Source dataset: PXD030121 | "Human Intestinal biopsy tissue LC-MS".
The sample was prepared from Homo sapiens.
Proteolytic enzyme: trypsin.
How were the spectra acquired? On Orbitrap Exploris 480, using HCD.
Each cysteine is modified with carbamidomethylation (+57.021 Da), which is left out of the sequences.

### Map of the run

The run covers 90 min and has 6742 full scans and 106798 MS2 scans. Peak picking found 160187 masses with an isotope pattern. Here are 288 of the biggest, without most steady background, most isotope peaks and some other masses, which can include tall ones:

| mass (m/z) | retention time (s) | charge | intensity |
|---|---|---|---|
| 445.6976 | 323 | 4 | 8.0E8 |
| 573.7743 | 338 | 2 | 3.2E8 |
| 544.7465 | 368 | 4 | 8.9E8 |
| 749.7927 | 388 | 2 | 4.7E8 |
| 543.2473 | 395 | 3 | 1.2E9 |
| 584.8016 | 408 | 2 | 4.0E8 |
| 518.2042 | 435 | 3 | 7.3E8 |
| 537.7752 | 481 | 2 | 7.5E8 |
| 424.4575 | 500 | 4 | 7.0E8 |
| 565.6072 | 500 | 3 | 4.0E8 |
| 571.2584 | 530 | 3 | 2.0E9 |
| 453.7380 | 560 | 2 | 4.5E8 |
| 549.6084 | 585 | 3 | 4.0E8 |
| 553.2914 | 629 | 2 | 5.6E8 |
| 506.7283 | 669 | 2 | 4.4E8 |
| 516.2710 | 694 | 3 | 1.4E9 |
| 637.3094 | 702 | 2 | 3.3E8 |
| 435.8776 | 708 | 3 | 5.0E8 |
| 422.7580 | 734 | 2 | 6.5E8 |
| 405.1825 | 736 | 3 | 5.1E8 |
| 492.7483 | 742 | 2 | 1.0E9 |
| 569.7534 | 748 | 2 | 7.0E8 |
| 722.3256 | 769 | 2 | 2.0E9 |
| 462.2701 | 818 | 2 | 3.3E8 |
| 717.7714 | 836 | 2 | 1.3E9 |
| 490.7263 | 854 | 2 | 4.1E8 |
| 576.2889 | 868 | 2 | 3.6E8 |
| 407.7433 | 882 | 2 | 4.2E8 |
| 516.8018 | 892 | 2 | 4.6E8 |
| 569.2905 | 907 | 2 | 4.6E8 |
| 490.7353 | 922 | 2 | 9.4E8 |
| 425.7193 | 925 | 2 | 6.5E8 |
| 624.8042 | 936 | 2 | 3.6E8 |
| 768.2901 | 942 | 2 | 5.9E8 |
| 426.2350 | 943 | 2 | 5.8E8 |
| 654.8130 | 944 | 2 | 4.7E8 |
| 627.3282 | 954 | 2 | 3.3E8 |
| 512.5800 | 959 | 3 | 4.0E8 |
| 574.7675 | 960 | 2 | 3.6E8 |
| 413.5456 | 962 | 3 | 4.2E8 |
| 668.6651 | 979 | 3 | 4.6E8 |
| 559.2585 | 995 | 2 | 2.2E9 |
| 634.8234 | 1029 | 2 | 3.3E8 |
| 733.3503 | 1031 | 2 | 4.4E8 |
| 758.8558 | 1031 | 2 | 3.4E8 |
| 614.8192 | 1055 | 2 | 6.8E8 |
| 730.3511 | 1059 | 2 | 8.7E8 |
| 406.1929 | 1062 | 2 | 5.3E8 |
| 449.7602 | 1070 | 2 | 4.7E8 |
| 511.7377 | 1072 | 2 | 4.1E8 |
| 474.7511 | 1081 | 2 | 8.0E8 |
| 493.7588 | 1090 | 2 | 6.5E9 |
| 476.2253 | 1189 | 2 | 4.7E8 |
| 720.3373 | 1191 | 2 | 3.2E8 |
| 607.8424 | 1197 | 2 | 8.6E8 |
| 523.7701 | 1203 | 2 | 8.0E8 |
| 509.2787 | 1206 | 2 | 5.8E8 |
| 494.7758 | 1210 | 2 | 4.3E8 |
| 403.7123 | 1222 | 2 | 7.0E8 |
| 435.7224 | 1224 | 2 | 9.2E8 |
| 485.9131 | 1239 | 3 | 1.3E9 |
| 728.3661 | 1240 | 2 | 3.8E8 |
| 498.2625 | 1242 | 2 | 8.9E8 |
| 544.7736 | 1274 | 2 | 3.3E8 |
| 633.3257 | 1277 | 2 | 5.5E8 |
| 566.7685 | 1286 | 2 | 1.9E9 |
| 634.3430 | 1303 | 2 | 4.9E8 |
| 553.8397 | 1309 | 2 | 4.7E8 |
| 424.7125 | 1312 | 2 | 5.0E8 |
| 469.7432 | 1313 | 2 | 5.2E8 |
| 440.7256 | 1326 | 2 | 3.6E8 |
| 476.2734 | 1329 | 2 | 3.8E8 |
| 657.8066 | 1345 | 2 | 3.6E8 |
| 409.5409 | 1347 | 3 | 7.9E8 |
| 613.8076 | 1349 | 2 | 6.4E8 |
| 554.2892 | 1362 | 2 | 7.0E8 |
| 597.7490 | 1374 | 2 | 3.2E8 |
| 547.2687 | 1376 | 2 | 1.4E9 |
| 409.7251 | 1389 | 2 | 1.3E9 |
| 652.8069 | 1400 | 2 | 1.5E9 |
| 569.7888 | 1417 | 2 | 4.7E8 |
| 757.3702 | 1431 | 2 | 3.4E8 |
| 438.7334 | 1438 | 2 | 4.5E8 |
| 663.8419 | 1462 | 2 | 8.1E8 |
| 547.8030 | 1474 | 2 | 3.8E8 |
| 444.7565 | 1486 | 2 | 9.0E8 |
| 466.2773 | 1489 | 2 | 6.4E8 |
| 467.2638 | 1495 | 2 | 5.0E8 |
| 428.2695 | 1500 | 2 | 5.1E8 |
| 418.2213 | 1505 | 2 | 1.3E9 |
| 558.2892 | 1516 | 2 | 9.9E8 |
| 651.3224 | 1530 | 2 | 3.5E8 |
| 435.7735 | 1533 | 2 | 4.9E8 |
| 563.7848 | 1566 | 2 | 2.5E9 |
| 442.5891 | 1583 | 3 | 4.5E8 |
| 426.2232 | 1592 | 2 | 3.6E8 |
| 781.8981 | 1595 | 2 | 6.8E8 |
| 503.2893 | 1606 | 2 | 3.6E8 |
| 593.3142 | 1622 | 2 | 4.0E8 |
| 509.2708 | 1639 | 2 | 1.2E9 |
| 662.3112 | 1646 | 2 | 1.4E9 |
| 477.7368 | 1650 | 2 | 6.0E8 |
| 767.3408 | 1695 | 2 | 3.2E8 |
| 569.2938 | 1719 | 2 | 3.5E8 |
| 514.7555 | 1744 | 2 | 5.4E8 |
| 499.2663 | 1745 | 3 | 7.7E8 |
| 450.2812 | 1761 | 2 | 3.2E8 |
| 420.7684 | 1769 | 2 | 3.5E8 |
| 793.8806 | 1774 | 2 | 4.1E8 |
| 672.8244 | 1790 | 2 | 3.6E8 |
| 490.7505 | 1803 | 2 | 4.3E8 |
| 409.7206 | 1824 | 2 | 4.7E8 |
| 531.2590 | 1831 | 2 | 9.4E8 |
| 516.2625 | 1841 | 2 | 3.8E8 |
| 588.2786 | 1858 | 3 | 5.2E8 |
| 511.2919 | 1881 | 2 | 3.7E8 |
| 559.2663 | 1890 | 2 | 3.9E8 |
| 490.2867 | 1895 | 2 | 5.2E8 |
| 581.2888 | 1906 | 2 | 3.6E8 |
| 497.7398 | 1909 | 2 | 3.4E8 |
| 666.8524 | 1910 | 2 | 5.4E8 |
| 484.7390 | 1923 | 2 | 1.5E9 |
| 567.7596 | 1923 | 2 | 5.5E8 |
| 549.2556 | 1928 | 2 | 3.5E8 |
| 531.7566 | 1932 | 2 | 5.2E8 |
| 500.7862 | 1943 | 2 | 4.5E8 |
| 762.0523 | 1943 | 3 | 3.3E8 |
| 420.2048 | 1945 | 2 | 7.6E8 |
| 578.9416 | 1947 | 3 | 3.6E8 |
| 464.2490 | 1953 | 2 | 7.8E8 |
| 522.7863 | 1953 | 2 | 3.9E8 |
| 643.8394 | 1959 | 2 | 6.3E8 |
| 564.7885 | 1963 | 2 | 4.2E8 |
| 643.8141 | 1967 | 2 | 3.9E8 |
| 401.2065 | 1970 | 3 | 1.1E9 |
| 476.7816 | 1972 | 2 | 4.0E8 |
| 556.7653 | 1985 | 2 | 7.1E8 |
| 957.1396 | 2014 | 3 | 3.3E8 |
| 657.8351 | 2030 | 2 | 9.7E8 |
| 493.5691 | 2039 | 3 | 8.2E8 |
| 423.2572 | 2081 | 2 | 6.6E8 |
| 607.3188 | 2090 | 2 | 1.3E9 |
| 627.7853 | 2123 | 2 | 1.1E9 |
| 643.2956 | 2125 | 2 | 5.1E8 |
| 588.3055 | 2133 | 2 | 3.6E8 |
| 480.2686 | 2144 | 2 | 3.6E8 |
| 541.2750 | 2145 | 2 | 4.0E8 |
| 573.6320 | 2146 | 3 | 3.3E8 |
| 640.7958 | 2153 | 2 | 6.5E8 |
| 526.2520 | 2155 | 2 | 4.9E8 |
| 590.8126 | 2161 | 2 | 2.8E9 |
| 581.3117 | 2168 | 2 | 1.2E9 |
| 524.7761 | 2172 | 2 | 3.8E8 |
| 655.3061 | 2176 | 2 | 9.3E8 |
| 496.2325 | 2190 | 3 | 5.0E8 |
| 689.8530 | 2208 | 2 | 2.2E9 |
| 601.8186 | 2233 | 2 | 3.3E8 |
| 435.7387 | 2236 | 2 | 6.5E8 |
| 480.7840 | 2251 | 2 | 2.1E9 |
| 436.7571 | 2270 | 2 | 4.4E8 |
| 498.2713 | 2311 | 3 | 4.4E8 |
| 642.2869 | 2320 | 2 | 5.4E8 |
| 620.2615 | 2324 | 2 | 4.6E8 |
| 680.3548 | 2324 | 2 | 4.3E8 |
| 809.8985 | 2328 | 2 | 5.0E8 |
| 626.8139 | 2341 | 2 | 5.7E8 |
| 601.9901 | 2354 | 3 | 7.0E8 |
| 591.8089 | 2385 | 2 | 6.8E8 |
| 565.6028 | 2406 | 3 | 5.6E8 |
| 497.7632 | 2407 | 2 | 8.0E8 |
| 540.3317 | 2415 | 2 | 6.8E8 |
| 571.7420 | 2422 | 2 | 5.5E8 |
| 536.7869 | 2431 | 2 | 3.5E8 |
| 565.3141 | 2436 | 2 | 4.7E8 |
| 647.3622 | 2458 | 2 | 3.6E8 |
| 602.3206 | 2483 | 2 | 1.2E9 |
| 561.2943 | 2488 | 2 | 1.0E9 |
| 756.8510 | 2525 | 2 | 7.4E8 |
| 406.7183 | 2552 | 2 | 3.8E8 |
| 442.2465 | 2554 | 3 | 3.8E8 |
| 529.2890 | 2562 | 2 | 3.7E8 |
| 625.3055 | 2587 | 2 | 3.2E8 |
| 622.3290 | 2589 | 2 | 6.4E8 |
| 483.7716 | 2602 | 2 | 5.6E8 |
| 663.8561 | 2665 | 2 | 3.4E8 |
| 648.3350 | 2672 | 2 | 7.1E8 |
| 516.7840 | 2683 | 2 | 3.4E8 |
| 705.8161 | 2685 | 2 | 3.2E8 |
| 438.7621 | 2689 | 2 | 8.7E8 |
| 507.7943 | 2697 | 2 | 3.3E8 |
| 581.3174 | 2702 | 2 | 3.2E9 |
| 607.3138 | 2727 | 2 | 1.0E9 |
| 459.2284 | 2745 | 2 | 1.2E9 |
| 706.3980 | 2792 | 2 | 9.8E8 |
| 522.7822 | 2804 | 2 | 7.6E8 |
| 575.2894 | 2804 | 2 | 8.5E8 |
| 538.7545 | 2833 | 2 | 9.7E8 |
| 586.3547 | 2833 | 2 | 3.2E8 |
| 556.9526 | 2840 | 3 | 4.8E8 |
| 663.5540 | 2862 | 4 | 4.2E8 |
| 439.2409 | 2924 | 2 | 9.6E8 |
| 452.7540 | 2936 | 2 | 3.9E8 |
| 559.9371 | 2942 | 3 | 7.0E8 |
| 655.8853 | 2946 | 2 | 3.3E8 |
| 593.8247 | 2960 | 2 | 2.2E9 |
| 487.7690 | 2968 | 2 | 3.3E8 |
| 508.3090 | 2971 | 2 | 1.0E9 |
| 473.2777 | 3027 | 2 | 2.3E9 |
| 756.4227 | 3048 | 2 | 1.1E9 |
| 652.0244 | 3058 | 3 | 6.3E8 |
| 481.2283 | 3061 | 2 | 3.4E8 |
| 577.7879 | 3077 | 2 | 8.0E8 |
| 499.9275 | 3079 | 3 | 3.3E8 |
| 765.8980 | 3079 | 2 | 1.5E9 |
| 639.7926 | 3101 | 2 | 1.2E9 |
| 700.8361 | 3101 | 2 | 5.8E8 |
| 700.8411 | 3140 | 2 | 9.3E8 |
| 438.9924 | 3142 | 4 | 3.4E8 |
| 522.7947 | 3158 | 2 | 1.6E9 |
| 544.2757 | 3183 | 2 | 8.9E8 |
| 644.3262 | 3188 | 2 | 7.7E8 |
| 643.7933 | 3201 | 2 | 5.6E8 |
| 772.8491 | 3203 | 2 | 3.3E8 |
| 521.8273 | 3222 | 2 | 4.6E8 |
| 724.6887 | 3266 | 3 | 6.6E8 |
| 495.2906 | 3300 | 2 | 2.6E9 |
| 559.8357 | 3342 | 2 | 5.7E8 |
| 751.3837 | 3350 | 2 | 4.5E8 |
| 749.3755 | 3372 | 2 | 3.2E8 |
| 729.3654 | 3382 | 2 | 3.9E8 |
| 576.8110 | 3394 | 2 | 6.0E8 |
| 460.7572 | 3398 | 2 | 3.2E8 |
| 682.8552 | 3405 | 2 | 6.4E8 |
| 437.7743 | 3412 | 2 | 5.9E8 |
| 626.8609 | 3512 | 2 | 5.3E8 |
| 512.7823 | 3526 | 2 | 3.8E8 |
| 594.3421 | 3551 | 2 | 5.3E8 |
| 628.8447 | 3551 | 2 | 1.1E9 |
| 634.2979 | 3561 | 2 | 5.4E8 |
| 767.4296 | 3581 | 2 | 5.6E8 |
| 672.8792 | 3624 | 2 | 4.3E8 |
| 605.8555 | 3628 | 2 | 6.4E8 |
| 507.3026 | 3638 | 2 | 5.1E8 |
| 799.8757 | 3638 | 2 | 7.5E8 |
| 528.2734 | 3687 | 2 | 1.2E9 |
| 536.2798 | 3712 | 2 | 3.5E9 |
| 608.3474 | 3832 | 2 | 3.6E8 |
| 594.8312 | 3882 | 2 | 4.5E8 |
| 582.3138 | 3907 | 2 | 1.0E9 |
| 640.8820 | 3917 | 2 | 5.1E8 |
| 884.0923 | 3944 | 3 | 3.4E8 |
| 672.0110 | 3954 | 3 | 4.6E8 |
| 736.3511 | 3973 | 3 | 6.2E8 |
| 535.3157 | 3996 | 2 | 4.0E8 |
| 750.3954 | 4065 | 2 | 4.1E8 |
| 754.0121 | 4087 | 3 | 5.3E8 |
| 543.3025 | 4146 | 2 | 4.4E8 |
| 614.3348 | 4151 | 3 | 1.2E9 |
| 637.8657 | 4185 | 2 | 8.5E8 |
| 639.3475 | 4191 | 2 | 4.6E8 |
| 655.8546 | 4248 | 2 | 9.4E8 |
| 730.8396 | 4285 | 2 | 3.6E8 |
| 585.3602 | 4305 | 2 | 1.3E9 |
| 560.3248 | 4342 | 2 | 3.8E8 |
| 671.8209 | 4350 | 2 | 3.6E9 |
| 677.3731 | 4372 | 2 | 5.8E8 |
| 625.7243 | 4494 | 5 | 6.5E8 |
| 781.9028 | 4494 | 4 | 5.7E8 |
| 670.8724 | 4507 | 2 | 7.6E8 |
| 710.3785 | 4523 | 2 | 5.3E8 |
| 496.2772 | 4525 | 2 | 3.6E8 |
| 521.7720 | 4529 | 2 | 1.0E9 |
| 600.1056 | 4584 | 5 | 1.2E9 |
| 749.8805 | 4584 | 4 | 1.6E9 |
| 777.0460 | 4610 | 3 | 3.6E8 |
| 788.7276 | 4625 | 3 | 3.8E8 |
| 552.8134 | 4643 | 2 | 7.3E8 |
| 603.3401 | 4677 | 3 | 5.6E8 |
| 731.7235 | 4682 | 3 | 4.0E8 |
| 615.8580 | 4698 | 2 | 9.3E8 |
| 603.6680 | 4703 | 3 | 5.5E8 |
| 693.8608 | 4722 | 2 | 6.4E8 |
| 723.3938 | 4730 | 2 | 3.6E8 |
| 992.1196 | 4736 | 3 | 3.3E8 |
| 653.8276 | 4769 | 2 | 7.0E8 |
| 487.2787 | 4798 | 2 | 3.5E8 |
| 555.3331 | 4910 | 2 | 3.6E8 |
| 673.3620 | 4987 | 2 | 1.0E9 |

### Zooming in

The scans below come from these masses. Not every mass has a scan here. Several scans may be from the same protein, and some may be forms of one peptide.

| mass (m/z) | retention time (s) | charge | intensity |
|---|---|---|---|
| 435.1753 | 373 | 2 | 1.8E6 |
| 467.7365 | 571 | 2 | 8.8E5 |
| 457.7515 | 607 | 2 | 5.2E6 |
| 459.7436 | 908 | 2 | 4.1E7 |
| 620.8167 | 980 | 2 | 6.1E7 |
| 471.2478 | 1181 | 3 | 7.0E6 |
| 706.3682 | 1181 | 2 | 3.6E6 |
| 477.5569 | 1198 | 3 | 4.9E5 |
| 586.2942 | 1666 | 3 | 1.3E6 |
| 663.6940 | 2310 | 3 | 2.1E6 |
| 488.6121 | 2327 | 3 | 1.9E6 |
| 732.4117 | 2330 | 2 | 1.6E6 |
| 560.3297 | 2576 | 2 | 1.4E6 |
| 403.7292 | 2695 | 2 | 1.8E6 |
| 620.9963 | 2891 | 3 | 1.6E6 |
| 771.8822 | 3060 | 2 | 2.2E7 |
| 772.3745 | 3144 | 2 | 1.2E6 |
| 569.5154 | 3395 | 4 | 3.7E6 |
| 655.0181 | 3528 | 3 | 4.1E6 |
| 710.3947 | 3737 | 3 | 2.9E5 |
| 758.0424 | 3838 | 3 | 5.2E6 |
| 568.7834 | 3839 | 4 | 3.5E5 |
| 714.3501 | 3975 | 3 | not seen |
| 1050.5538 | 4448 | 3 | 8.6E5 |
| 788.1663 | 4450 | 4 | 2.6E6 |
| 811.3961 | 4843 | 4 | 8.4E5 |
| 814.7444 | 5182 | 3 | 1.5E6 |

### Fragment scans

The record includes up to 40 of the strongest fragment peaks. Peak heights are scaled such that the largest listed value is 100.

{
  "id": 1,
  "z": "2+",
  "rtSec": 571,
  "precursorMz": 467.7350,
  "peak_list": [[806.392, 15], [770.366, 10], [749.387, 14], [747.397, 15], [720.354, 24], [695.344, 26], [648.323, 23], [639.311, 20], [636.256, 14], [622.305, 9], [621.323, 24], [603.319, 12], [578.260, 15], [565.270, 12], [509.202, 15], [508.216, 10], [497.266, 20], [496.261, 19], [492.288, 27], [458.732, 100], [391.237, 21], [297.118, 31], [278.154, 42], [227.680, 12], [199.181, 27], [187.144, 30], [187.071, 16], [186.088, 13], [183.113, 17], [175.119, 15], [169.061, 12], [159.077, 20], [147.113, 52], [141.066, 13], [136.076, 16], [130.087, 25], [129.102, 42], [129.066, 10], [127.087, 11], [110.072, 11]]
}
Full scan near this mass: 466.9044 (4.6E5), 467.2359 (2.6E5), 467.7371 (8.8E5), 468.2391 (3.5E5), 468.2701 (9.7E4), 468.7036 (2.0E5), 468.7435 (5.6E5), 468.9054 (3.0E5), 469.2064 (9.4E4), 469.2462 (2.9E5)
Top hit: QGQETIMK
Match confidence: high, 99%
Next best: none
Peak identities: 147.113 [y1+] | 278.154 [y2+] | 391.237 [y3+] | 492.288 [y4+] | 621.323 [y5+] | 749.387 [y6+] | 186.088 [b2+] | 129.102 [y1-H2O+] | 130.087 [y1-NH3+] | 603.319 [y5-H2O+] | 169.061 [b2-NH3+] | 297.118 [b3-NH3+] | 639.311 [b6-H2O+] | 458.732 [precursor-H2O++]

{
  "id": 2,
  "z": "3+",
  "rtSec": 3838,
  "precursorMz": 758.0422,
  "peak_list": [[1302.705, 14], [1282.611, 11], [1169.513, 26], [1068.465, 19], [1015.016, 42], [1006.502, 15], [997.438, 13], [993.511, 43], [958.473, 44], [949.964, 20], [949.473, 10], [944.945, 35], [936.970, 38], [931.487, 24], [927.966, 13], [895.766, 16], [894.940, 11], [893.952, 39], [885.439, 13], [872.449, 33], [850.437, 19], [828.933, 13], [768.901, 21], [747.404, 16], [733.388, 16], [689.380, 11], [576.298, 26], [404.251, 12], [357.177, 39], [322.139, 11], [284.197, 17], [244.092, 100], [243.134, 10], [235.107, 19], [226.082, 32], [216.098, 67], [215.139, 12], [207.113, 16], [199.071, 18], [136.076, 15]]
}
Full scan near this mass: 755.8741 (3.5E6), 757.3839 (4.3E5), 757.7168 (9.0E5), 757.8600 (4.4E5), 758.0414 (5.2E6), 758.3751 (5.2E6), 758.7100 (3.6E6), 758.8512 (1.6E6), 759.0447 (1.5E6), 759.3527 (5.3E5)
Top hit: NELESYAYSLK(carb)NQIGDKEK
Match confidence: fairly high, 85%
Next best: none
Peak identities: 404.251 [y3+] | 576.298 [y5+] | 689.380 [y6+] | 931.487 [y8+] | 1302.705 [y11+] | 733.388 [y12++] | 768.901 [y13++] | 850.437 [y14++] | 893.952 [y15++] | 958.473 [y16++] | 1015.016 [y17++] | 244.092 [b2+] | 357.177 [b3+] | 885.439 [y15-NH3++] | 949.473 [y16-H2O++] | 949.964 [y16-NH3++] | 1006.502 [y17-NH3++] | 226.082 [b2-H2O+] | 216.098 [a2+] | 207.113 [internal YA-CO] | 215.139 [internal EL-CO] | 235.107 [internal YA] | 243.134 [internal EL] | 322.139 [internal SYA] | 136.076 [Y immonium]

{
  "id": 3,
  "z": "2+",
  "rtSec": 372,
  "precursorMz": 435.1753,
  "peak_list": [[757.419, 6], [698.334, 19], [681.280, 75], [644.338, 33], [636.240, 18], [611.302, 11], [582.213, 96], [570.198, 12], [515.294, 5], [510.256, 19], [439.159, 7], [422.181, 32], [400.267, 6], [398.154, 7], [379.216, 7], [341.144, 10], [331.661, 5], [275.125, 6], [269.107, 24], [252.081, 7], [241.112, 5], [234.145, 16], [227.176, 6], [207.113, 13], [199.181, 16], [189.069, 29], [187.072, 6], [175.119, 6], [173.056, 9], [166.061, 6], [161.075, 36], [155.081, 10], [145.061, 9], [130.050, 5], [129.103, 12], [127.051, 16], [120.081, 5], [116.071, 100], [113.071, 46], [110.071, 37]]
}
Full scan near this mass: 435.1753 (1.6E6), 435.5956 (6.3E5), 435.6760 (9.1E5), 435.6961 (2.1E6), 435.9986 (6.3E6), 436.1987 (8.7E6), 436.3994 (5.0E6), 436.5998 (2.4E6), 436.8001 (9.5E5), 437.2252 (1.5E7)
Top hit: GMVCSCR
Match confidence: fairly high, 95%
Next best: none
Peak identities: 175.119 [y1+] | 422.181 [y3+] | 582.213 [y4+] | 681.280 [y5+] | 341.144 [y5++] | 189.069 [b2+] | 398.154 [y6-NH3++] | 161.075 [a2+]

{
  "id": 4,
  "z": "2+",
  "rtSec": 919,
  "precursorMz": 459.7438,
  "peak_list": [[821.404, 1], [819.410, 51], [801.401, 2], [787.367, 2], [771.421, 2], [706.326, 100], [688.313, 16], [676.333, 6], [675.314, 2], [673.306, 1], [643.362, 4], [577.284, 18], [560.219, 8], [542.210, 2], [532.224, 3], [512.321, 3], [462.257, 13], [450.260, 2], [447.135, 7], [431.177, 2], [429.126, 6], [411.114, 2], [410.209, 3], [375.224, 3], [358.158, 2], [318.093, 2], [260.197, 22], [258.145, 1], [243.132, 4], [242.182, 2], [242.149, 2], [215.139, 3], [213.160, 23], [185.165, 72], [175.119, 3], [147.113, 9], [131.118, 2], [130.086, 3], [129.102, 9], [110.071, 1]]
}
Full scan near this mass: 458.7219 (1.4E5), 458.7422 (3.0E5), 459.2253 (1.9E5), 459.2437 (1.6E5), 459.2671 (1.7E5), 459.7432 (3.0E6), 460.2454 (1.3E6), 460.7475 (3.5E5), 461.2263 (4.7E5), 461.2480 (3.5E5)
Top hit: VLEDSDLK
Match confidence: high, 99%
Next best: none
Peak identities: 147.113 [y1+] | 260.197 [y2+] | 375.224 [y3+] | 462.257 [y4+] | 577.284 [y5+] | 706.326 [y6+] | 819.410 [y7+] | 410.209 [y7++] | 213.160 [b2+] | 129.102 [y1-H2O+] | 130.086 [y1-NH3+] | 688.313 [y6-H2O+] | 801.401 [y7-H2O+] | 185.165 [a2+] | 215.139 [internal LE-CO] | 243.132 [internal LE] | 318.093 [internal DSD] | 358.158 [internal LED] | 431.177 [internal DSDL] | 447.135 [internal EDSD]

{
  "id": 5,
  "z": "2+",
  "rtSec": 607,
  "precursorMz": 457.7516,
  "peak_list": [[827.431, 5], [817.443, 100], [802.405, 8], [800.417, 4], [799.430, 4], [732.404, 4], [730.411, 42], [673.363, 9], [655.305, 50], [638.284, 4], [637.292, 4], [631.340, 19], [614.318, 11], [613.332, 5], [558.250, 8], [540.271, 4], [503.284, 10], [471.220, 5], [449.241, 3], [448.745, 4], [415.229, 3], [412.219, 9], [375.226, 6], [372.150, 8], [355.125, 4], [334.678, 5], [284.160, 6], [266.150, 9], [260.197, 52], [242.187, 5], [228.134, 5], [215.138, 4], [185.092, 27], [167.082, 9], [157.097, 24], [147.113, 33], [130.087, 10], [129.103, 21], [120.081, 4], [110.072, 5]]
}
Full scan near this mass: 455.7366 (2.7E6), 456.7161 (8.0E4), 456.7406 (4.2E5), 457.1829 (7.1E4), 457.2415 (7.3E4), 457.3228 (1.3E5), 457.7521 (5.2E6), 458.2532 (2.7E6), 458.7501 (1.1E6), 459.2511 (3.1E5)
Top hit: PSVQQDIK
Match confidence: high, 99%
Next best: none
Peak identities: 147.113 [y1+] | 260.197 [y2+] | 375.226 [y3+] | 503.284 [y4+] | 631.340 [y5+] | 730.411 [y6+] | 817.443 [y7+] | 185.092 [b2+] | 284.160 [b3+] | 412.219 [b4+] | 655.305 [b6+] | 129.103 [y1-H2O+] | 130.087 [y1-NH3+] | 242.187 [y2-H2O+] | 613.332 [y5-H2O+] | 614.318 [y5-NH3+] | 799.430 [y7-H2O+] | 800.417 [y7-NH3+] | 167.082 [b2-H2O+] | 266.150 [b3-H2O+] | 637.292 [b6-H2O+] | 638.284 [b6-NH3+] | 157.097 [a2+] | 448.745 [precursor-H2O++] | 449.241 [precursor-NH3++] | 228.134 [internal VQ] | 372.150 [internal QQD] | 471.220 [internal VQQD]

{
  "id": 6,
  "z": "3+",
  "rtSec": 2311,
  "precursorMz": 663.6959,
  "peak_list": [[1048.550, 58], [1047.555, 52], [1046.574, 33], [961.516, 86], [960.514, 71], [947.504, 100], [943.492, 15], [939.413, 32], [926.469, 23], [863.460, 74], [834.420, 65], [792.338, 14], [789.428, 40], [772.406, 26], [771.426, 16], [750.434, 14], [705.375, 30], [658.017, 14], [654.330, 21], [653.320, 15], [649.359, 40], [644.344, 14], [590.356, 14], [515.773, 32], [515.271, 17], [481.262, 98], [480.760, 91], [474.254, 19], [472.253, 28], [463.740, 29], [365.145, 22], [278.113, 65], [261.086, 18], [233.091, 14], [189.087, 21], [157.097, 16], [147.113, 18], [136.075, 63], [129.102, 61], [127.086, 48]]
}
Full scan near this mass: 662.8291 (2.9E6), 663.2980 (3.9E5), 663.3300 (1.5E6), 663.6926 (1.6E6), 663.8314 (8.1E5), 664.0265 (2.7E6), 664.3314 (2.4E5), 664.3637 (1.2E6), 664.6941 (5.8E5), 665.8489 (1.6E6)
Top hit: STMKPVQK(carb)VLEDSDLKK
Match confidence: fairly high, 90%
Next best: none
Peak identities: 147.113 [y1+] | 590.356 [y5+] | 705.375 [y6+] | 834.420 [y7+] | 947.504 [y8+] | 474.254 [y8++] | 1046.574 [y9+] | 771.426 [y13++] | 189.087 [b2+] | 644.344 [b6+] | 772.406 [b7+] | 943.492 [b8+] | 472.253 [b8++] | 129.102 [y1-H2O+] | 515.271 [y9-NH3++] | 926.469 [b8-NH3+] | 463.740 [b8-NH3++] | 658.017 [precursor-NH3+++]

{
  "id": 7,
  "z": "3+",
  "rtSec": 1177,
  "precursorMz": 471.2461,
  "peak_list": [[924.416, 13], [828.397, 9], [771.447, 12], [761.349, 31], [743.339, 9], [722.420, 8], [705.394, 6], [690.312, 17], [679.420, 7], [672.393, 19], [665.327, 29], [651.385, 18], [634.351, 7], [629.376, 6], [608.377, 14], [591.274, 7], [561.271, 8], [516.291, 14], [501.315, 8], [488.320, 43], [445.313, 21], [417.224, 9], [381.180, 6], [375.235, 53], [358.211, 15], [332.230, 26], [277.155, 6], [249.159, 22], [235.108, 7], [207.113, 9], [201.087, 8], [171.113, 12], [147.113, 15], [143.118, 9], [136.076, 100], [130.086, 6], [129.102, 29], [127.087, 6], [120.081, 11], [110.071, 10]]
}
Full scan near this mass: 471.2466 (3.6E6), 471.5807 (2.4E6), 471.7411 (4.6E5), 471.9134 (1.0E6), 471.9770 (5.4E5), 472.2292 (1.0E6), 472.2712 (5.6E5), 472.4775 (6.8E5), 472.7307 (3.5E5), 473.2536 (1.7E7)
Top hit: MKETAEAYLGK(carb)K
Match confidence: fairly high, 90%
Next best: none
Peak identities: 147.113 [y1+] | 375.235 [y3+] | 488.320 [y4+] | 651.385 [y5+] | 722.420 [y6+] | 561.271 [b5+] | 690.312 [b6+] | 761.349 [b7+] | 381.180 [b7++] | 924.416 [b8+] | 129.102 [y1-H2O+] | 130.086 [y1-NH3+] | 358.211 [y3-NH3+] | 634.351 [y5-NH3+] | 705.394 [y6-NH3+] | 743.339 [b7-H2O+] | 143.118 [internal LG-CO] | 171.113 [internal LG] | 201.087 [internal AE] | 207.113 [internal AY-CO] | 235.108 [internal AY] | 249.159 [internal YL-CO] | 277.155 [internal YL] | 136.076 [Y immonium]

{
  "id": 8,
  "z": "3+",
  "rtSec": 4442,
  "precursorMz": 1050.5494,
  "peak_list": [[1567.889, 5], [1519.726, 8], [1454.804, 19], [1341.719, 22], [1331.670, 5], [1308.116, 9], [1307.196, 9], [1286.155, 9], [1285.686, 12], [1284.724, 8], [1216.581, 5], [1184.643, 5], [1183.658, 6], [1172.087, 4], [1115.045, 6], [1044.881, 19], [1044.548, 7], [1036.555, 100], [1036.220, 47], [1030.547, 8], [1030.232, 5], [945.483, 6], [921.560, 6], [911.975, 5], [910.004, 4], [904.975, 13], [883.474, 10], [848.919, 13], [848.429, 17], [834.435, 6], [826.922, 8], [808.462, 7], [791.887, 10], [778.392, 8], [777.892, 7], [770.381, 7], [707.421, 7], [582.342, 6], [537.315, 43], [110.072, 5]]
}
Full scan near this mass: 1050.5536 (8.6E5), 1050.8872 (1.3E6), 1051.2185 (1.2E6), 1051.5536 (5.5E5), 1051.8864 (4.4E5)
Top hit: VYEGERPLTK(carb)DNHLLGTFDLTGIPPAPR
Match confidence: very low, 30%
Next best: none
Peak identities: 537.315 [y5+] | 707.421 [y7+] | 808.462 [y8+] | 921.560 [y9+] | 1183.658 [y11+] | 1341.719 [y13+] | 1454.804 [y14+] | 1567.889 [y15+] | 910.004 [y17++] | 1331.670 [b11+] | 791.887 [b13++] | 848.429 [b14++] | 904.975 [b15++] | 1115.045 [b19++] | 1044.548 [precursor-H2O+++] | 1044.881 [precursor-NH3+++] | 110.072 [H immonium]

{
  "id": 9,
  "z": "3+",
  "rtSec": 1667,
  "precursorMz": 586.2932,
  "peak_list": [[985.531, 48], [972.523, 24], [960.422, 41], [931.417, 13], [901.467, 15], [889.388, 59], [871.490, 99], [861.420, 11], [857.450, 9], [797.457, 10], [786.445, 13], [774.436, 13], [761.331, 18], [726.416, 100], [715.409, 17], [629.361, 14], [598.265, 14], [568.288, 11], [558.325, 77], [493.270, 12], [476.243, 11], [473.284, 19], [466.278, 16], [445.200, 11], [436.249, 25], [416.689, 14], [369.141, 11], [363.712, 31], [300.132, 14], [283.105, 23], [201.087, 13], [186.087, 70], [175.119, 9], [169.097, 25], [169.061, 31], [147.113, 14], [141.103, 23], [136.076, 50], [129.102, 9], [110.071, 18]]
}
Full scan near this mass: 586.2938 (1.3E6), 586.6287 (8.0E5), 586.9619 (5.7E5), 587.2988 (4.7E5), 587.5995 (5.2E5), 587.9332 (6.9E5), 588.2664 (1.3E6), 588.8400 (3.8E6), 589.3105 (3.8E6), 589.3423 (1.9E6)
Top hit: APPTACYAGAAPAPSQVK
Match confidence: high, 98%
Next best: none
Peak identities: 147.113 [y1+] | 558.325 [y5+] | 629.361 [y6+] | 726.416 [y7+] | 363.712 [y7++] | 797.457 [y8+] | 169.097 [b2+] | 598.265 [b6+] | 761.331 [b7+] | 889.388 [b9+] | 960.422 [b10+] | 129.102 [y1-H2O+] | 141.103 [a2+] | 136.076 [Y immonium]

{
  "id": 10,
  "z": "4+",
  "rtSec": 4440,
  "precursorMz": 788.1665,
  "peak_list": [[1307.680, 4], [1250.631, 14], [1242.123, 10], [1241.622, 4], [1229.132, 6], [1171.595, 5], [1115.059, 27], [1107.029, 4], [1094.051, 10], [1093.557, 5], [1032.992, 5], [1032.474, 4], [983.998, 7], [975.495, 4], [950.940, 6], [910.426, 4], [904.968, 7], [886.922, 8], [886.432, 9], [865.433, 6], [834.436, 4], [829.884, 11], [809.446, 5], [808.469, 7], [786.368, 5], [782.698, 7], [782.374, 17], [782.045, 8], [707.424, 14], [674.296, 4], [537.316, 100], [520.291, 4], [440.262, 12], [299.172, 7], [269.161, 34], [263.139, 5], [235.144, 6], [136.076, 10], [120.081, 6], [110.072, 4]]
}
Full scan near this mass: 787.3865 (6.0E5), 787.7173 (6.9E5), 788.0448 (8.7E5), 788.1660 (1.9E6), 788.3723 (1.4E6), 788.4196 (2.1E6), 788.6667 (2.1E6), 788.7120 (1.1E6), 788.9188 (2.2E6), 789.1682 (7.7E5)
Top hit: VYEGERPLTK(carb)DNHLLGTFDLTGIPPAPR
Match confidence: very low, 35%
Next best: none
Peak identities: 440.262 [y4+] | 537.316 [y5+] | 269.161 [y5++] | 707.424 [y7+] | 808.469 [y8+] | 263.139 [b2+] | 904.968 [b15++] | 983.998 [b17++] | 1115.059 [b19++] | 1171.595 [b20++] | 1250.631 [b22++] | 520.291 [y5-NH3+] | 975.495 [b17-NH3++] | 1241.622 [b22-H2O++] | 1242.123 [b22-NH3++] | 235.144 [a2+] | 110.072 [H immonium] | 120.081 [F immonium] | 136.076 [Y immonium]

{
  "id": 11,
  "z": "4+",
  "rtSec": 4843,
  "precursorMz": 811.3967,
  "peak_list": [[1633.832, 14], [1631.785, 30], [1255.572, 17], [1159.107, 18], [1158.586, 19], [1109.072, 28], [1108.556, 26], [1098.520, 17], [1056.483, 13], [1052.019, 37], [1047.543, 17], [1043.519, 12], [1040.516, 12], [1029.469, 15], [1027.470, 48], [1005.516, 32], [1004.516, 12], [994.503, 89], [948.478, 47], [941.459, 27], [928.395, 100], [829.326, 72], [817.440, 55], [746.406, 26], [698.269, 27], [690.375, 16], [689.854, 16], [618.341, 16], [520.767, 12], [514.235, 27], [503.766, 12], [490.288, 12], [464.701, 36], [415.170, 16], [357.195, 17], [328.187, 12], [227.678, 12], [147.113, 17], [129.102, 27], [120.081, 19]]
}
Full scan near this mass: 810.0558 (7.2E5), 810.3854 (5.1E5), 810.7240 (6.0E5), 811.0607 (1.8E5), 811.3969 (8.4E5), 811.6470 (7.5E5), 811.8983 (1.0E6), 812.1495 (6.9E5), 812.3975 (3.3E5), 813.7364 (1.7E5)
Top hit: AHSDTWMVVLDPMKPGGPFEVMAQQTLEK
Match confidence: fairly high, 90%
Next best: none
Peak identities: 147.113 [y1+] | 490.288 [y4+] | 618.341 [y5+] | 746.406 [y6+] | 817.440 [y7+] | 948.478 [y8+] | 1047.543 [y9+] | 1631.785 [y15+] | 994.503 [y18++] | 1052.019 [y19++] | 1108.556 [y20++] | 829.326 [b7+] | 415.170 [b7++] | 928.395 [b8+] | 464.701 [b8++] | 1027.470 [b9+] | 514.235 [b9++] | 1255.572 [b11+] | 1098.520 [b20++] | 129.102 [y1-H2O+] | 1158.586 [y10-H2O+] | 1043.519 [y19-NH3++] | 328.187 [internal VLD] | 357.195 [internal PMK] | 120.081 [F immonium]

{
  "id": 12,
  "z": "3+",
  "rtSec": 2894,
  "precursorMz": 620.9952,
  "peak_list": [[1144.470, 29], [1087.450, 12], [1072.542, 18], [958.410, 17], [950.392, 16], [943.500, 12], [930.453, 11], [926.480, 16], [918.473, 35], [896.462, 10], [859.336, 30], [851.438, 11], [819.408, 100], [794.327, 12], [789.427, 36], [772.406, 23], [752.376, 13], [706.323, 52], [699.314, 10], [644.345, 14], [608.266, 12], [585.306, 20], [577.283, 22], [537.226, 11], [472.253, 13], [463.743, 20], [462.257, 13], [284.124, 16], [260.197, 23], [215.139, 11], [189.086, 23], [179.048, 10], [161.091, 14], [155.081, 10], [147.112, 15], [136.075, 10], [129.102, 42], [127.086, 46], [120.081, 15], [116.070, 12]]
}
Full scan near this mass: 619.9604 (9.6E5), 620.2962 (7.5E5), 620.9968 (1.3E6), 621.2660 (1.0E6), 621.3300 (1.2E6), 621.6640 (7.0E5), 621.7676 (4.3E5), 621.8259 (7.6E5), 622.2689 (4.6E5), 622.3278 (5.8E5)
Compared with scan 6, the neutral mass is about 128.10 Da lighter. Shared peaks include scan 6's b2+, b6+, b7+, b8+, b8++ and y1+. Moved by the same mass: that scan's y5+ to 462.257 (y4+ here), y6+ to 577.283 (y5+ here), y7+ to 706.323 (y6+ here), y8+ to 819.408 (y7+ here), y9+ to 918.473 (y8+ here).
Top hit: STMKPVQK(carb)VLEDSDLK
Match confidence: fairly high, 90%
Next best: none
Peak identities: 147.112 [y1+] | 260.197 [y2+] | 462.257 [y4+] | 577.283 [y5+] | 706.323 [y6+] | 819.408 [y7+] | 918.473 [y8+] | 189.086 [b2+] | 644.345 [b6+] | 772.406 [b7+] | 943.500 [b8+] | 472.253 [b8++] | 129.102 [y1-H2O+] | 1072.542 [y9-NH3+] | 926.480 [b8-NH3+] | 463.743 [b8-NH3++] | 161.091 [a2+]

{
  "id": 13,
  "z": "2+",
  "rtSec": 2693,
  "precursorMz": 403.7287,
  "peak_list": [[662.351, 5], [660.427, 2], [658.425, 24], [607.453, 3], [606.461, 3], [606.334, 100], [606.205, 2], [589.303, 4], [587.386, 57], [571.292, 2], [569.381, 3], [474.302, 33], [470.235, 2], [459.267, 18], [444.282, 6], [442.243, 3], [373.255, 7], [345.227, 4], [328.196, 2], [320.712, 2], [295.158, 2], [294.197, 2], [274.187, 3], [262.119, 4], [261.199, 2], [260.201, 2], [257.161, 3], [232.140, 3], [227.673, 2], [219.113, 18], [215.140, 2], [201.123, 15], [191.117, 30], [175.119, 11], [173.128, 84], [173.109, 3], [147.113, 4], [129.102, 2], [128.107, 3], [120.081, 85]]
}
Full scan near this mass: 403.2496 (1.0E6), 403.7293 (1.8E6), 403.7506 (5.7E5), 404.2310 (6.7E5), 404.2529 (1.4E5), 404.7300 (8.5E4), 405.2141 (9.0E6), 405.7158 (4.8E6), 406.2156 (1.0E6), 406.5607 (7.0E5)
Top hit: SIFNLGR
Match confidence: high, 98%
Next best: none
Peak identities: 175.119 [y1+] | 232.140 [y2+] | 345.227 [y3+] | 459.267 [y4+] | 606.334 [y5+] | 201.123 [b2+] | 328.196 [y3-NH3+] | 442.243 [y4-NH3+] | 589.303 [y5-NH3+] | 295.158 [y5-NH3++] | 173.128 [a2+] | 262.119 [internal FN] | 120.081 [F immonium]
Probable second peptide in the scan: FALTVVR/2 at m/z 403.25, with 219.113 [b2+] | 274.187 [y2+] | 373.255 [y3+] | 474.302 [y4+] | 587.386 [y5+] | 658.425 [y6+]

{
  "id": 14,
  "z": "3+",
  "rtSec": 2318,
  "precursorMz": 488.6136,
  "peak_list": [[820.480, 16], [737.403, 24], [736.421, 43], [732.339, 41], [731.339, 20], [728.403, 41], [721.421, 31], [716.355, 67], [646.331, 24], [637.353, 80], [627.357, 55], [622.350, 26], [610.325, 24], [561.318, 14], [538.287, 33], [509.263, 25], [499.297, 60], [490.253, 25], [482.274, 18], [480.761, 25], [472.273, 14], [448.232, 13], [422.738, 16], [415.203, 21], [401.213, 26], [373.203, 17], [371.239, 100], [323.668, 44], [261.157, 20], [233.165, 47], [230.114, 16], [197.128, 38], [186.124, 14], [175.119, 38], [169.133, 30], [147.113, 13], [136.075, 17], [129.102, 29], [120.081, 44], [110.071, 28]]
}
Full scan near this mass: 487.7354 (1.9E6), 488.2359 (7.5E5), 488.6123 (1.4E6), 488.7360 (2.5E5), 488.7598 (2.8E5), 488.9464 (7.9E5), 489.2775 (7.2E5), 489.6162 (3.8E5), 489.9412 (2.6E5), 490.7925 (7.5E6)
Top hit: VPPTLEVTQQPVR
Match confidence: high, 99%
Next best: none
Peak identities: 175.119 [y1+] | 371.239 [y3+] | 186.124 [y3++] | 499.297 [y4+] | 627.357 [y5+] | 728.403 [y6+] | 197.128 [b2+] | 637.353 [b6+] | 736.421 [b7+] | 482.274 [y4-NH3+] | 610.325 [y5-NH3+] | 169.133 [a2+] | 230.114 [internal TQ] | 538.287 [internal PPTLE]

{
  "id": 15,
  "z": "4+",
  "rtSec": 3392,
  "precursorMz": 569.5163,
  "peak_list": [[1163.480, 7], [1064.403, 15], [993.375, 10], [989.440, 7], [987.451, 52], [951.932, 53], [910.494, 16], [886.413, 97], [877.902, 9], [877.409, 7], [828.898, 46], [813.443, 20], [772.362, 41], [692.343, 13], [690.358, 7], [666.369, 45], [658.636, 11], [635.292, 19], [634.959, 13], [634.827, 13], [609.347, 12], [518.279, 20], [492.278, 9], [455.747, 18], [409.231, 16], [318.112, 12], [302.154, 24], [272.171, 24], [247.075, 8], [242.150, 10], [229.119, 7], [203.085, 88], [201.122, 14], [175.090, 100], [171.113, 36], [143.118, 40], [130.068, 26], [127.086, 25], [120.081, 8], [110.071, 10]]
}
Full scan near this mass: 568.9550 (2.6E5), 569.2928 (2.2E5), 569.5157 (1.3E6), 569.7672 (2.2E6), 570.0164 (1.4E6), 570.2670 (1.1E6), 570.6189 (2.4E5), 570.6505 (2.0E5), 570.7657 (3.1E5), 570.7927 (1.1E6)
Top hit: MAVAMDLCDRDSPFGSIHPR
Match confidence: high, 99%
Next best: none
Peak identities: 272.171 [y2+] | 409.231 [y3+] | 609.347 [y5+] | 666.369 [y6+] | 813.443 [y7+] | 910.494 [y8+] | 455.747 [y8++] | 634.827 [y11++] | 692.343 [y12++] | 772.362 [y13++] | 828.898 [y14++] | 886.413 [y15++] | 951.932 [y16++] | 634.959 [y16+++] | 987.451 [y17++] | 658.636 [y17+++] | 203.085 [b2+] | 302.154 [b3+] | 877.409 [y15-H2O++] | 877.902 [y15-NH3++] | 175.090 [a2+] | 143.118 [internal AV-CO] | 171.113 [internal AV] | 201.122 [internal SI] | 229.119 [internal DL] | 242.150 [internal AVA] | 247.075 [internal MD] | 318.112 [internal AMD] | 110.071 [H immonium] | 120.081 [F immonium] | 635.292 [y16+++ iso1]

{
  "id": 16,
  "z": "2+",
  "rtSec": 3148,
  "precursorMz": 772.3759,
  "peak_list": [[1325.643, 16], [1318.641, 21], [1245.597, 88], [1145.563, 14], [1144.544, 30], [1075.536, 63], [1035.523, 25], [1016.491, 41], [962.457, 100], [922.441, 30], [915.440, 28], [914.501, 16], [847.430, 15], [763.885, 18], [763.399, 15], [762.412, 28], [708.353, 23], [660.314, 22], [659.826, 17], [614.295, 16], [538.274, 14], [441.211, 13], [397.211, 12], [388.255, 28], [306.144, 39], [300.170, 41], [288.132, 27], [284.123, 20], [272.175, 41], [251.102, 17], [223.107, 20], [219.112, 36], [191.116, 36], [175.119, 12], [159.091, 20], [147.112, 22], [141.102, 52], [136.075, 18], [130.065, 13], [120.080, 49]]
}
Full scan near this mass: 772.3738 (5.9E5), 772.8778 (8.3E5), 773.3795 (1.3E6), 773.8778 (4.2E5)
Top hit: FASYIN(deam)NDMVLQK
Match confidence: fairly high, 95%
Next best: none
Peak identities: 147.112 [y1+] | 388.255 [y3+] | 847.430 [y7+] | 962.457 [y8+] | 1075.536 [y9+] | 538.274 [y9++] | 1325.643 [y11+] | 219.112 [b2+] | 306.144 [b3+] | 288.132 [b3-H2O+] | 191.116 [a2+] | 223.107 [internal SY-CO] | 251.102 [internal SY] | 120.080 [F immonium] | 136.075 [Y immonium]

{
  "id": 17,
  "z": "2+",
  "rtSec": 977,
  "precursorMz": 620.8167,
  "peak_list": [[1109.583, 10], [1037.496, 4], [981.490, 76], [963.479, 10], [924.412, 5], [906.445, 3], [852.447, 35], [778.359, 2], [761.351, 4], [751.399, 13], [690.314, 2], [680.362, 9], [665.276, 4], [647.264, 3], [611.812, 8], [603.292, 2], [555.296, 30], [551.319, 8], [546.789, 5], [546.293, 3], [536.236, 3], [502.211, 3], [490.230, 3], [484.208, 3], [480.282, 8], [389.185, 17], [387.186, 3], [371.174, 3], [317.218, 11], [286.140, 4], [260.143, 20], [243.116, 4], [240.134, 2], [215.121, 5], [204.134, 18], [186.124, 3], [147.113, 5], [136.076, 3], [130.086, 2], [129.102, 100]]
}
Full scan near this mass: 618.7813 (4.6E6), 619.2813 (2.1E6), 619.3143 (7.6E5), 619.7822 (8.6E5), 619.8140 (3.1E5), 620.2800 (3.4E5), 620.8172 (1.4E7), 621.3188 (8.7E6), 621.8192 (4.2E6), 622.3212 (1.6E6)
Relative to scan 7, this peptide measures about 171.10 Da lighter. Recurring here: that scan's b6+, b7+, b8+ and y1+. Shifted by that mass: scan 7's y3+ to 204.134 (y2+ here), y4+ to 317.218 (y3+ here), y5+ to 480.282 (y4+ here), y6+ to 551.319 (y5+ here).
Top hit: MKETAEAYLGK
Match confidence: high, 99%
Next best: none
Peak identities: 147.113 [y1+] | 204.134 [y2+] | 317.218 [y3+] | 480.282 [y4+] | 551.319 [y5+] | 680.362 [y6+] | 751.399 [y7+] | 852.447 [y8+] | 981.490 [y9+] | 1109.583 [y10+] | 555.296 [y10++] | 260.143 [b2+] | 389.185 [b3+] | 490.230 [b4+] | 690.314 [b6+] | 761.351 [b7+] | 924.412 [b8+] | 1037.496 [b9+] | 129.102 [y1-H2O+] | 130.086 [y1-NH3+] | 186.124 [y2-H2O+] | 963.479 [y9-H2O+] | 546.293 [y10-H2O++] | 243.116 [b2-NH3+] | 371.174 [b3-H2O+] | 611.812 [precursor-H2O++] | 136.076 [Y immonium]

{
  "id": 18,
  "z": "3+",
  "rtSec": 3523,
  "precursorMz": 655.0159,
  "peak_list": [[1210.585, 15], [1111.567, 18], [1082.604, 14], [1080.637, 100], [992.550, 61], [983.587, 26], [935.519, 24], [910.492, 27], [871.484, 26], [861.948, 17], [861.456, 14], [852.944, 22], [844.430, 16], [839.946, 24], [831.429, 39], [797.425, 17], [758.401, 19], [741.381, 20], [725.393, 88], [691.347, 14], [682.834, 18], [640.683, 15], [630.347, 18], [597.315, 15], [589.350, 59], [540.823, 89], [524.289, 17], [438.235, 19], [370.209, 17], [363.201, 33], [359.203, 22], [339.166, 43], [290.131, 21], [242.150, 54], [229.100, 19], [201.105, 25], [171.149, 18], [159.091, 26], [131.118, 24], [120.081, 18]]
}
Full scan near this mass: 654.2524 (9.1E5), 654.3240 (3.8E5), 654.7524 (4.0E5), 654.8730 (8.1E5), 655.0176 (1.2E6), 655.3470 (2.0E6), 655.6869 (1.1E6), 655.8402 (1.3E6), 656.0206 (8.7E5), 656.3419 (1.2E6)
Top hit: IQQLVK(carb)EFFNGKEPSR
Match confidence: very low, 35%
Next best: none
Peak identities: 359.203 [y3+] | 1210.585 [y10+] | 691.347 [y11++] | 797.425 [y13++] | 861.456 [y14++] | 242.150 [b2+] | 370.209 [b3+] | 682.834 [y11-NH3++] | 852.944 [y14-NH3++] | 120.081 [F immonium]

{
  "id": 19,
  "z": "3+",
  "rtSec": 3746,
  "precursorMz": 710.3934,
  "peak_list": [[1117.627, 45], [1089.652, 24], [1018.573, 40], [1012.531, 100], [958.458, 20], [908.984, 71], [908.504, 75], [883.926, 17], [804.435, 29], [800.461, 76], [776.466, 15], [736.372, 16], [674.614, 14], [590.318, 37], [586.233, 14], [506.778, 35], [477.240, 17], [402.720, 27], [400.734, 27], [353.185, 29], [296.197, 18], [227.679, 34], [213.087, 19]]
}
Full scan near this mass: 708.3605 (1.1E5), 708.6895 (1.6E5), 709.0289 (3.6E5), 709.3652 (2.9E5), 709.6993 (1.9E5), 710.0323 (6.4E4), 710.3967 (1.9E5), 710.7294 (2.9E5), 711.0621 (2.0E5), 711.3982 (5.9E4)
Top hit: LSLPPREPQVPDPLLSSQR
Match confidence: fairly high, 90%
Next best: none
Peak identities: 477.240 [y4+] | 590.318 [y5+] | 800.461 [y7+] | 400.734 [y7++] | 1012.531 [y9+] | 506.778 [y9++] | 908.504 [y16++] | 1018.573 [b9+] | 1117.627 [b10+] | 296.197 [b3-H2O+] | 213.087 [internal PD]

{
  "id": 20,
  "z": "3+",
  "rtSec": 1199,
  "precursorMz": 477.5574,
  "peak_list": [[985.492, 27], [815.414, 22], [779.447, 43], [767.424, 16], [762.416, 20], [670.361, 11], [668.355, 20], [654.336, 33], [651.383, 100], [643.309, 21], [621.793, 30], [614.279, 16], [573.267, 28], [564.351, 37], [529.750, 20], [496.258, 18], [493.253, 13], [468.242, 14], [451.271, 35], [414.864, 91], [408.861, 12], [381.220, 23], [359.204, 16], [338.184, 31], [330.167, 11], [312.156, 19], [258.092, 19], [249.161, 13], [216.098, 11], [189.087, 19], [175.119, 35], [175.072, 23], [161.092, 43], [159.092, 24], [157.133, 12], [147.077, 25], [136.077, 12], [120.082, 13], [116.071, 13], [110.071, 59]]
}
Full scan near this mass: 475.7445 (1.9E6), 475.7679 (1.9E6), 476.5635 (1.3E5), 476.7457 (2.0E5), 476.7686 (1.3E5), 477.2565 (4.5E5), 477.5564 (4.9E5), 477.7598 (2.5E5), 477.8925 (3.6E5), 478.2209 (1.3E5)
Top hit: TSPCSMISAHSPR
Match confidence: high, 99%
Next best: none
Peak identities: 175.119 [y1+] | 359.204 [y3+] | 496.258 [y4+] | 654.336 [y6+] | 767.424 [y7+] | 985.492 [y9+] | 493.253 [y9++] | 573.267 [y10++] | 621.793 [y11++] | 414.864 [y11+++] | 189.087 [b2+] | 161.092 [a2+] | 110.071 [H immonium]

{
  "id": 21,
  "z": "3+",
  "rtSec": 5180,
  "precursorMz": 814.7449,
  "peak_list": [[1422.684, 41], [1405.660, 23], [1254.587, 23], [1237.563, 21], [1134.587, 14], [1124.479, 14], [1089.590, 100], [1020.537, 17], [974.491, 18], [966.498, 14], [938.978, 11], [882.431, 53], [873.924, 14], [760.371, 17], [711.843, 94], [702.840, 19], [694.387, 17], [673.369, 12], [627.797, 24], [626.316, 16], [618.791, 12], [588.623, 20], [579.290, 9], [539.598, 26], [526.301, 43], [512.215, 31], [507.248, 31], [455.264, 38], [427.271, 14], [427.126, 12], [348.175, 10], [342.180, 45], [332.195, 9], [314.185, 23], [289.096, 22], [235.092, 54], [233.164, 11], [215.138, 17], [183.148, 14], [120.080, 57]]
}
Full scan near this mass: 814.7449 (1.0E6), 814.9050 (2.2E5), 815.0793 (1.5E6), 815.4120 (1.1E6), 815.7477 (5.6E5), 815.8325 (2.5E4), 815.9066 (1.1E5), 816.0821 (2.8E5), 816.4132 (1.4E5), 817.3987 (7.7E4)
Top hit: QCPLYHPSSALPAPPFIAFITD
Match confidence: fairly high, 90%
Next best: none
Peak identities: 235.092 [y2+] | 348.175 [y3+] | 1020.537 [y9+] | 289.096 [b2+] | 1254.587 [b11+] | 627.797 [b11++] | 1422.684 [b13+] | 711.843 [b13++] | 760.371 [b14++] | 882.431 [b16++] | 938.978 [b17++] | 974.491 [b18++] | 1124.479 [b10-NH3+] | 1237.563 [b11-NH3+] | 618.791 [b11-H2O++] | 1405.660 [b13-NH3+] | 702.840 [b13-H2O++] | 873.924 [b16-NH3++] | 215.138 [internal IT] | 332.195 [internal FIA] | 342.180 [internal PPF] | 455.264 [internal PPFI] | 526.301 [internal PPFIA] | 673.369 [internal PPFIAF] | 120.080 [F immonium]

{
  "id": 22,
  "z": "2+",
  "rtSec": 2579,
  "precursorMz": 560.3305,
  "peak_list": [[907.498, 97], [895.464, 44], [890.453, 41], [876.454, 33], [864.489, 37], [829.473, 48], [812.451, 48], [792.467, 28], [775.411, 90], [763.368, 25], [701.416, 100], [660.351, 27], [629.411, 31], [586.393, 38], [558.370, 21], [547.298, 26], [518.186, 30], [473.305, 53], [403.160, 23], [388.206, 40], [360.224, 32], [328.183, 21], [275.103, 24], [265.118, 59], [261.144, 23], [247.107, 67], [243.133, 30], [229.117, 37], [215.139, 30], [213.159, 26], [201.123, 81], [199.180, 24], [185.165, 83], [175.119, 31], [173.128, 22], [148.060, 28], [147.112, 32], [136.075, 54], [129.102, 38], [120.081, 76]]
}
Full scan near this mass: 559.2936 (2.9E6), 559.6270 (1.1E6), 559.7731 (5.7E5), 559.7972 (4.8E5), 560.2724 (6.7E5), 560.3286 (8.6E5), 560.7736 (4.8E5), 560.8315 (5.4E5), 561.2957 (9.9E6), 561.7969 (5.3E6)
Top hit: VIDYAVK(carb)IR
Match confidence: fairly high, 90%
Next best: none
Peak identities: 175.119 [y1+] | 558.370 [y4+] | 629.411 [y5+] | 792.467 [y6+] | 907.498 [y7+] | 213.159 [b2+] | 328.183 [b3+] | 185.165 [a2+] | 136.075 [Y immonium]

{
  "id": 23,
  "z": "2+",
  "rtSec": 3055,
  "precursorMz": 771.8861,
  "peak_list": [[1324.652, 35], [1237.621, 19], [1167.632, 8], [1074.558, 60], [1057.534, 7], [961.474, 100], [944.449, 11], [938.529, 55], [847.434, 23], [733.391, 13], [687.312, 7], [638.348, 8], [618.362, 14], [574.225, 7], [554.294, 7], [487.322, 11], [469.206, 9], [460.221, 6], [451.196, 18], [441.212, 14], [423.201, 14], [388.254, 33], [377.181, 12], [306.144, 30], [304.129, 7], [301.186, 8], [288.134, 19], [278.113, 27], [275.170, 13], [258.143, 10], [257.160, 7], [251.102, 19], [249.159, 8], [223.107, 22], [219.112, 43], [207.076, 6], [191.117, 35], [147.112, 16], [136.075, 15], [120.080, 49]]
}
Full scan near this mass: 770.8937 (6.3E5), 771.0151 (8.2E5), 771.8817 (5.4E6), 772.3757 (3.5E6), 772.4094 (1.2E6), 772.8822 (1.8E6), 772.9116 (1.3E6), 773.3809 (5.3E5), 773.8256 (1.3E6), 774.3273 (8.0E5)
Relative to scan 16, the neutral mass is about 0.98 Da lighter. Recurring here: that scan's b2+, b3+, y1+, y3+ and y7+. Shifted by that mass: that scan's y8+ to 961.474, y9+ to 1074.558, y11+ to 1324.652.
Top hit: FASYINNDMVLQK
Match confidence: high, 99%
Next best: none
Peak identities: 147.112 [y1+] | 275.170 [y2+] | 388.254 [y3+] | 487.322 [y4+] | 618.362 [y5+] | 733.391 [y6+] | 847.434 [y7+] | 961.474 [y8+] | 1074.558 [y9+] | 1237.621 [y10+] | 1324.652 [y11+] | 219.112 [b2+] | 306.144 [b3+] | 469.206 [b4+] | 257.160 [y2-H2O+] | 258.143 [y2-NH3+] | 944.449 [y8-NH3+] | 1057.534 [y9-NH3+] | 288.134 [b3-H2O+] | 451.196 [b4-H2O+] | 191.117 [a2+] | 441.212 [a4+] | 223.107 [internal SY-CO] | 251.102 [internal SY] | 120.080 [F immonium] | 136.075 [Y immonium]

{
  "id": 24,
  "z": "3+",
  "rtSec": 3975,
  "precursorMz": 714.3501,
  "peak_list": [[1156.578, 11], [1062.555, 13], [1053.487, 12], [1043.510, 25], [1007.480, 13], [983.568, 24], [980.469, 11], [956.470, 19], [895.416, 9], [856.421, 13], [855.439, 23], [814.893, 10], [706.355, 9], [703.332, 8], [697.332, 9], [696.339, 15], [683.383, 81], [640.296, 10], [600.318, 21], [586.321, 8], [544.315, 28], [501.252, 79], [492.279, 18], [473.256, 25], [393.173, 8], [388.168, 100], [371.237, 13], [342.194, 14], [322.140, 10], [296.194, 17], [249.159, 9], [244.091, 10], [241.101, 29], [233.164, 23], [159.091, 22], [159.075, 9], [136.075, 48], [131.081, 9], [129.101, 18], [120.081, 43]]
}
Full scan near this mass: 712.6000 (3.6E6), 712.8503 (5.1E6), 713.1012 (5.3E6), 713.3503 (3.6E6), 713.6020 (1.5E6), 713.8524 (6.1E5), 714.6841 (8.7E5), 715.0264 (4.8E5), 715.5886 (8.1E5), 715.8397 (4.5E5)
Top hit: SAYALCTFALSTGDPSQPVR
Match confidence: high, 99%
Next best: none
Peak identities: 371.237 [y3+] | 586.321 [y5+] | 683.383 [y6+] | 342.194 [y6++] | 855.439 [y8+] | 956.470 [y9+] | 1043.510 [y10+] | 1156.578 [y11+] | 159.075 [b2+] | 322.140 [b3+] | 393.173 [b4+] | 131.081 [a2+] | 120.081 [F immonium] | 136.075 [Y immonium]

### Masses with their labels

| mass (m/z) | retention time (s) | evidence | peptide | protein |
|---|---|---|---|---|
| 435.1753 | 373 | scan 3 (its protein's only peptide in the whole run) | GMVCSCR | DEFA4 (rests on one peptide) |
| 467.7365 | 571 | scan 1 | QGQETIMK | SIAE |
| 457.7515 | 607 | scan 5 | PSVQQDIK | HSPA5 |
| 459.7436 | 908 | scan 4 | VLEDSDLK | HSPA5 |
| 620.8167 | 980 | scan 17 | MKETAEAYLGK | HSPA5 |
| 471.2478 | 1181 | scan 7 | MKETAEAYLGK(carb)K | HSPA5 |
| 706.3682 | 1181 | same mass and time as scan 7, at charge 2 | MKETAEAYLGK(carb)K | HSPA5 |
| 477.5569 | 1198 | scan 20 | TSPCSMISAHSPR | ARHGAP30 |
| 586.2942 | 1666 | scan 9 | APPTACYAGAAPAPSQVK | CEBPB |
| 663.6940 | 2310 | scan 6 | STMKPVQK(carb)VLEDSDLKK | HSPA5 |
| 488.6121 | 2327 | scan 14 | VPPTLEVTQQPVR | SIRPA (or a close relative) |
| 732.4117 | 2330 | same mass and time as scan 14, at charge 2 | VPPTLEVTQQPVR | SIRPA (or a close relative) |
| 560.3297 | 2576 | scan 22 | VIDYAVK(carb)IR | ETFB |
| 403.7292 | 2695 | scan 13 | SIFNLGR | ARHGAP30 (or a close relative) |
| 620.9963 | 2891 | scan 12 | STMKPVQK(carb)VLEDSDLK | HSPA5 |
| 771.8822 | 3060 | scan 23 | FASYINNDMVLQK | SIAE |
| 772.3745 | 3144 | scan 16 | FASYIN(deam)NDMVLQK | SIAE |
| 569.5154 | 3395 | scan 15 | MAVAMDLCDRDSPFGSIHPR | SIAE |
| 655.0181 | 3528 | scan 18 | IQQLVK(carb)EFFNGKEPSR (only a guess) | HSPA5, if the peptide is right |
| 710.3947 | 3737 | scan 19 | LSLPPREPQVPDPLLSSQR | ARHGAP30 |
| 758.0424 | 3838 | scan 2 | NELESYAYSLK(carb)NQIGDKEK | HSPA5 |
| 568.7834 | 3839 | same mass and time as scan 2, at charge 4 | NELESYAYSLK(carb)NQIGDKEK | HSPA5 |
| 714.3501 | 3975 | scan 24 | SAYALCTFALSTGDPSQPVR | ITPA |
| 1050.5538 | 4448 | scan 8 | VYEGERPLTK(carb)DNHLLGTFDLTGIPPAPR (only a guess) | HSPA5, if the peptide is right |
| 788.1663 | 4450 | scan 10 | VYEGERPLTK(carb)DNHLLGTFDLTGIPPAPR (only a guess) | HSPA5, if the peptide is right |
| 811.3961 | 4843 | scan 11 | AHSDTWMVVLDPMKPGGPFEVMAQQTLEK | SIAE |
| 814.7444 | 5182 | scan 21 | QCPLYHPSSALPAPPFIAFITD | SIAE |

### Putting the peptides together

- Scans 1, 11, 15, 16, 21 and 23: 5 peptides of Sialate O-acetylesterase (SIAE, Q9HAT2). These scans cover residues 28-40, 63-70, 77-105, 360-379 and 491-512 of its 523 residues.
- Scans 2, 4, 5, 6, 7, 12 and 17: 7 peptides of Endoplasmic reticulum chaperone BiP (HSPA5, P11021). These scans cover residues 106-113, 153-164, 337-353 and 563-581 of its 654 residues. Scans 8, 10 and 18 may belong here too.
- Scans 13, 19 and 20: 3 peptides of Rho GTPase-activating protein 30 (ARHGAP30, Q7Z6I6). These scans cover residues 291-297, 1033-1045 and 1066-1084 of its 1101 residues. 1 of the peptides could also come from a close relative.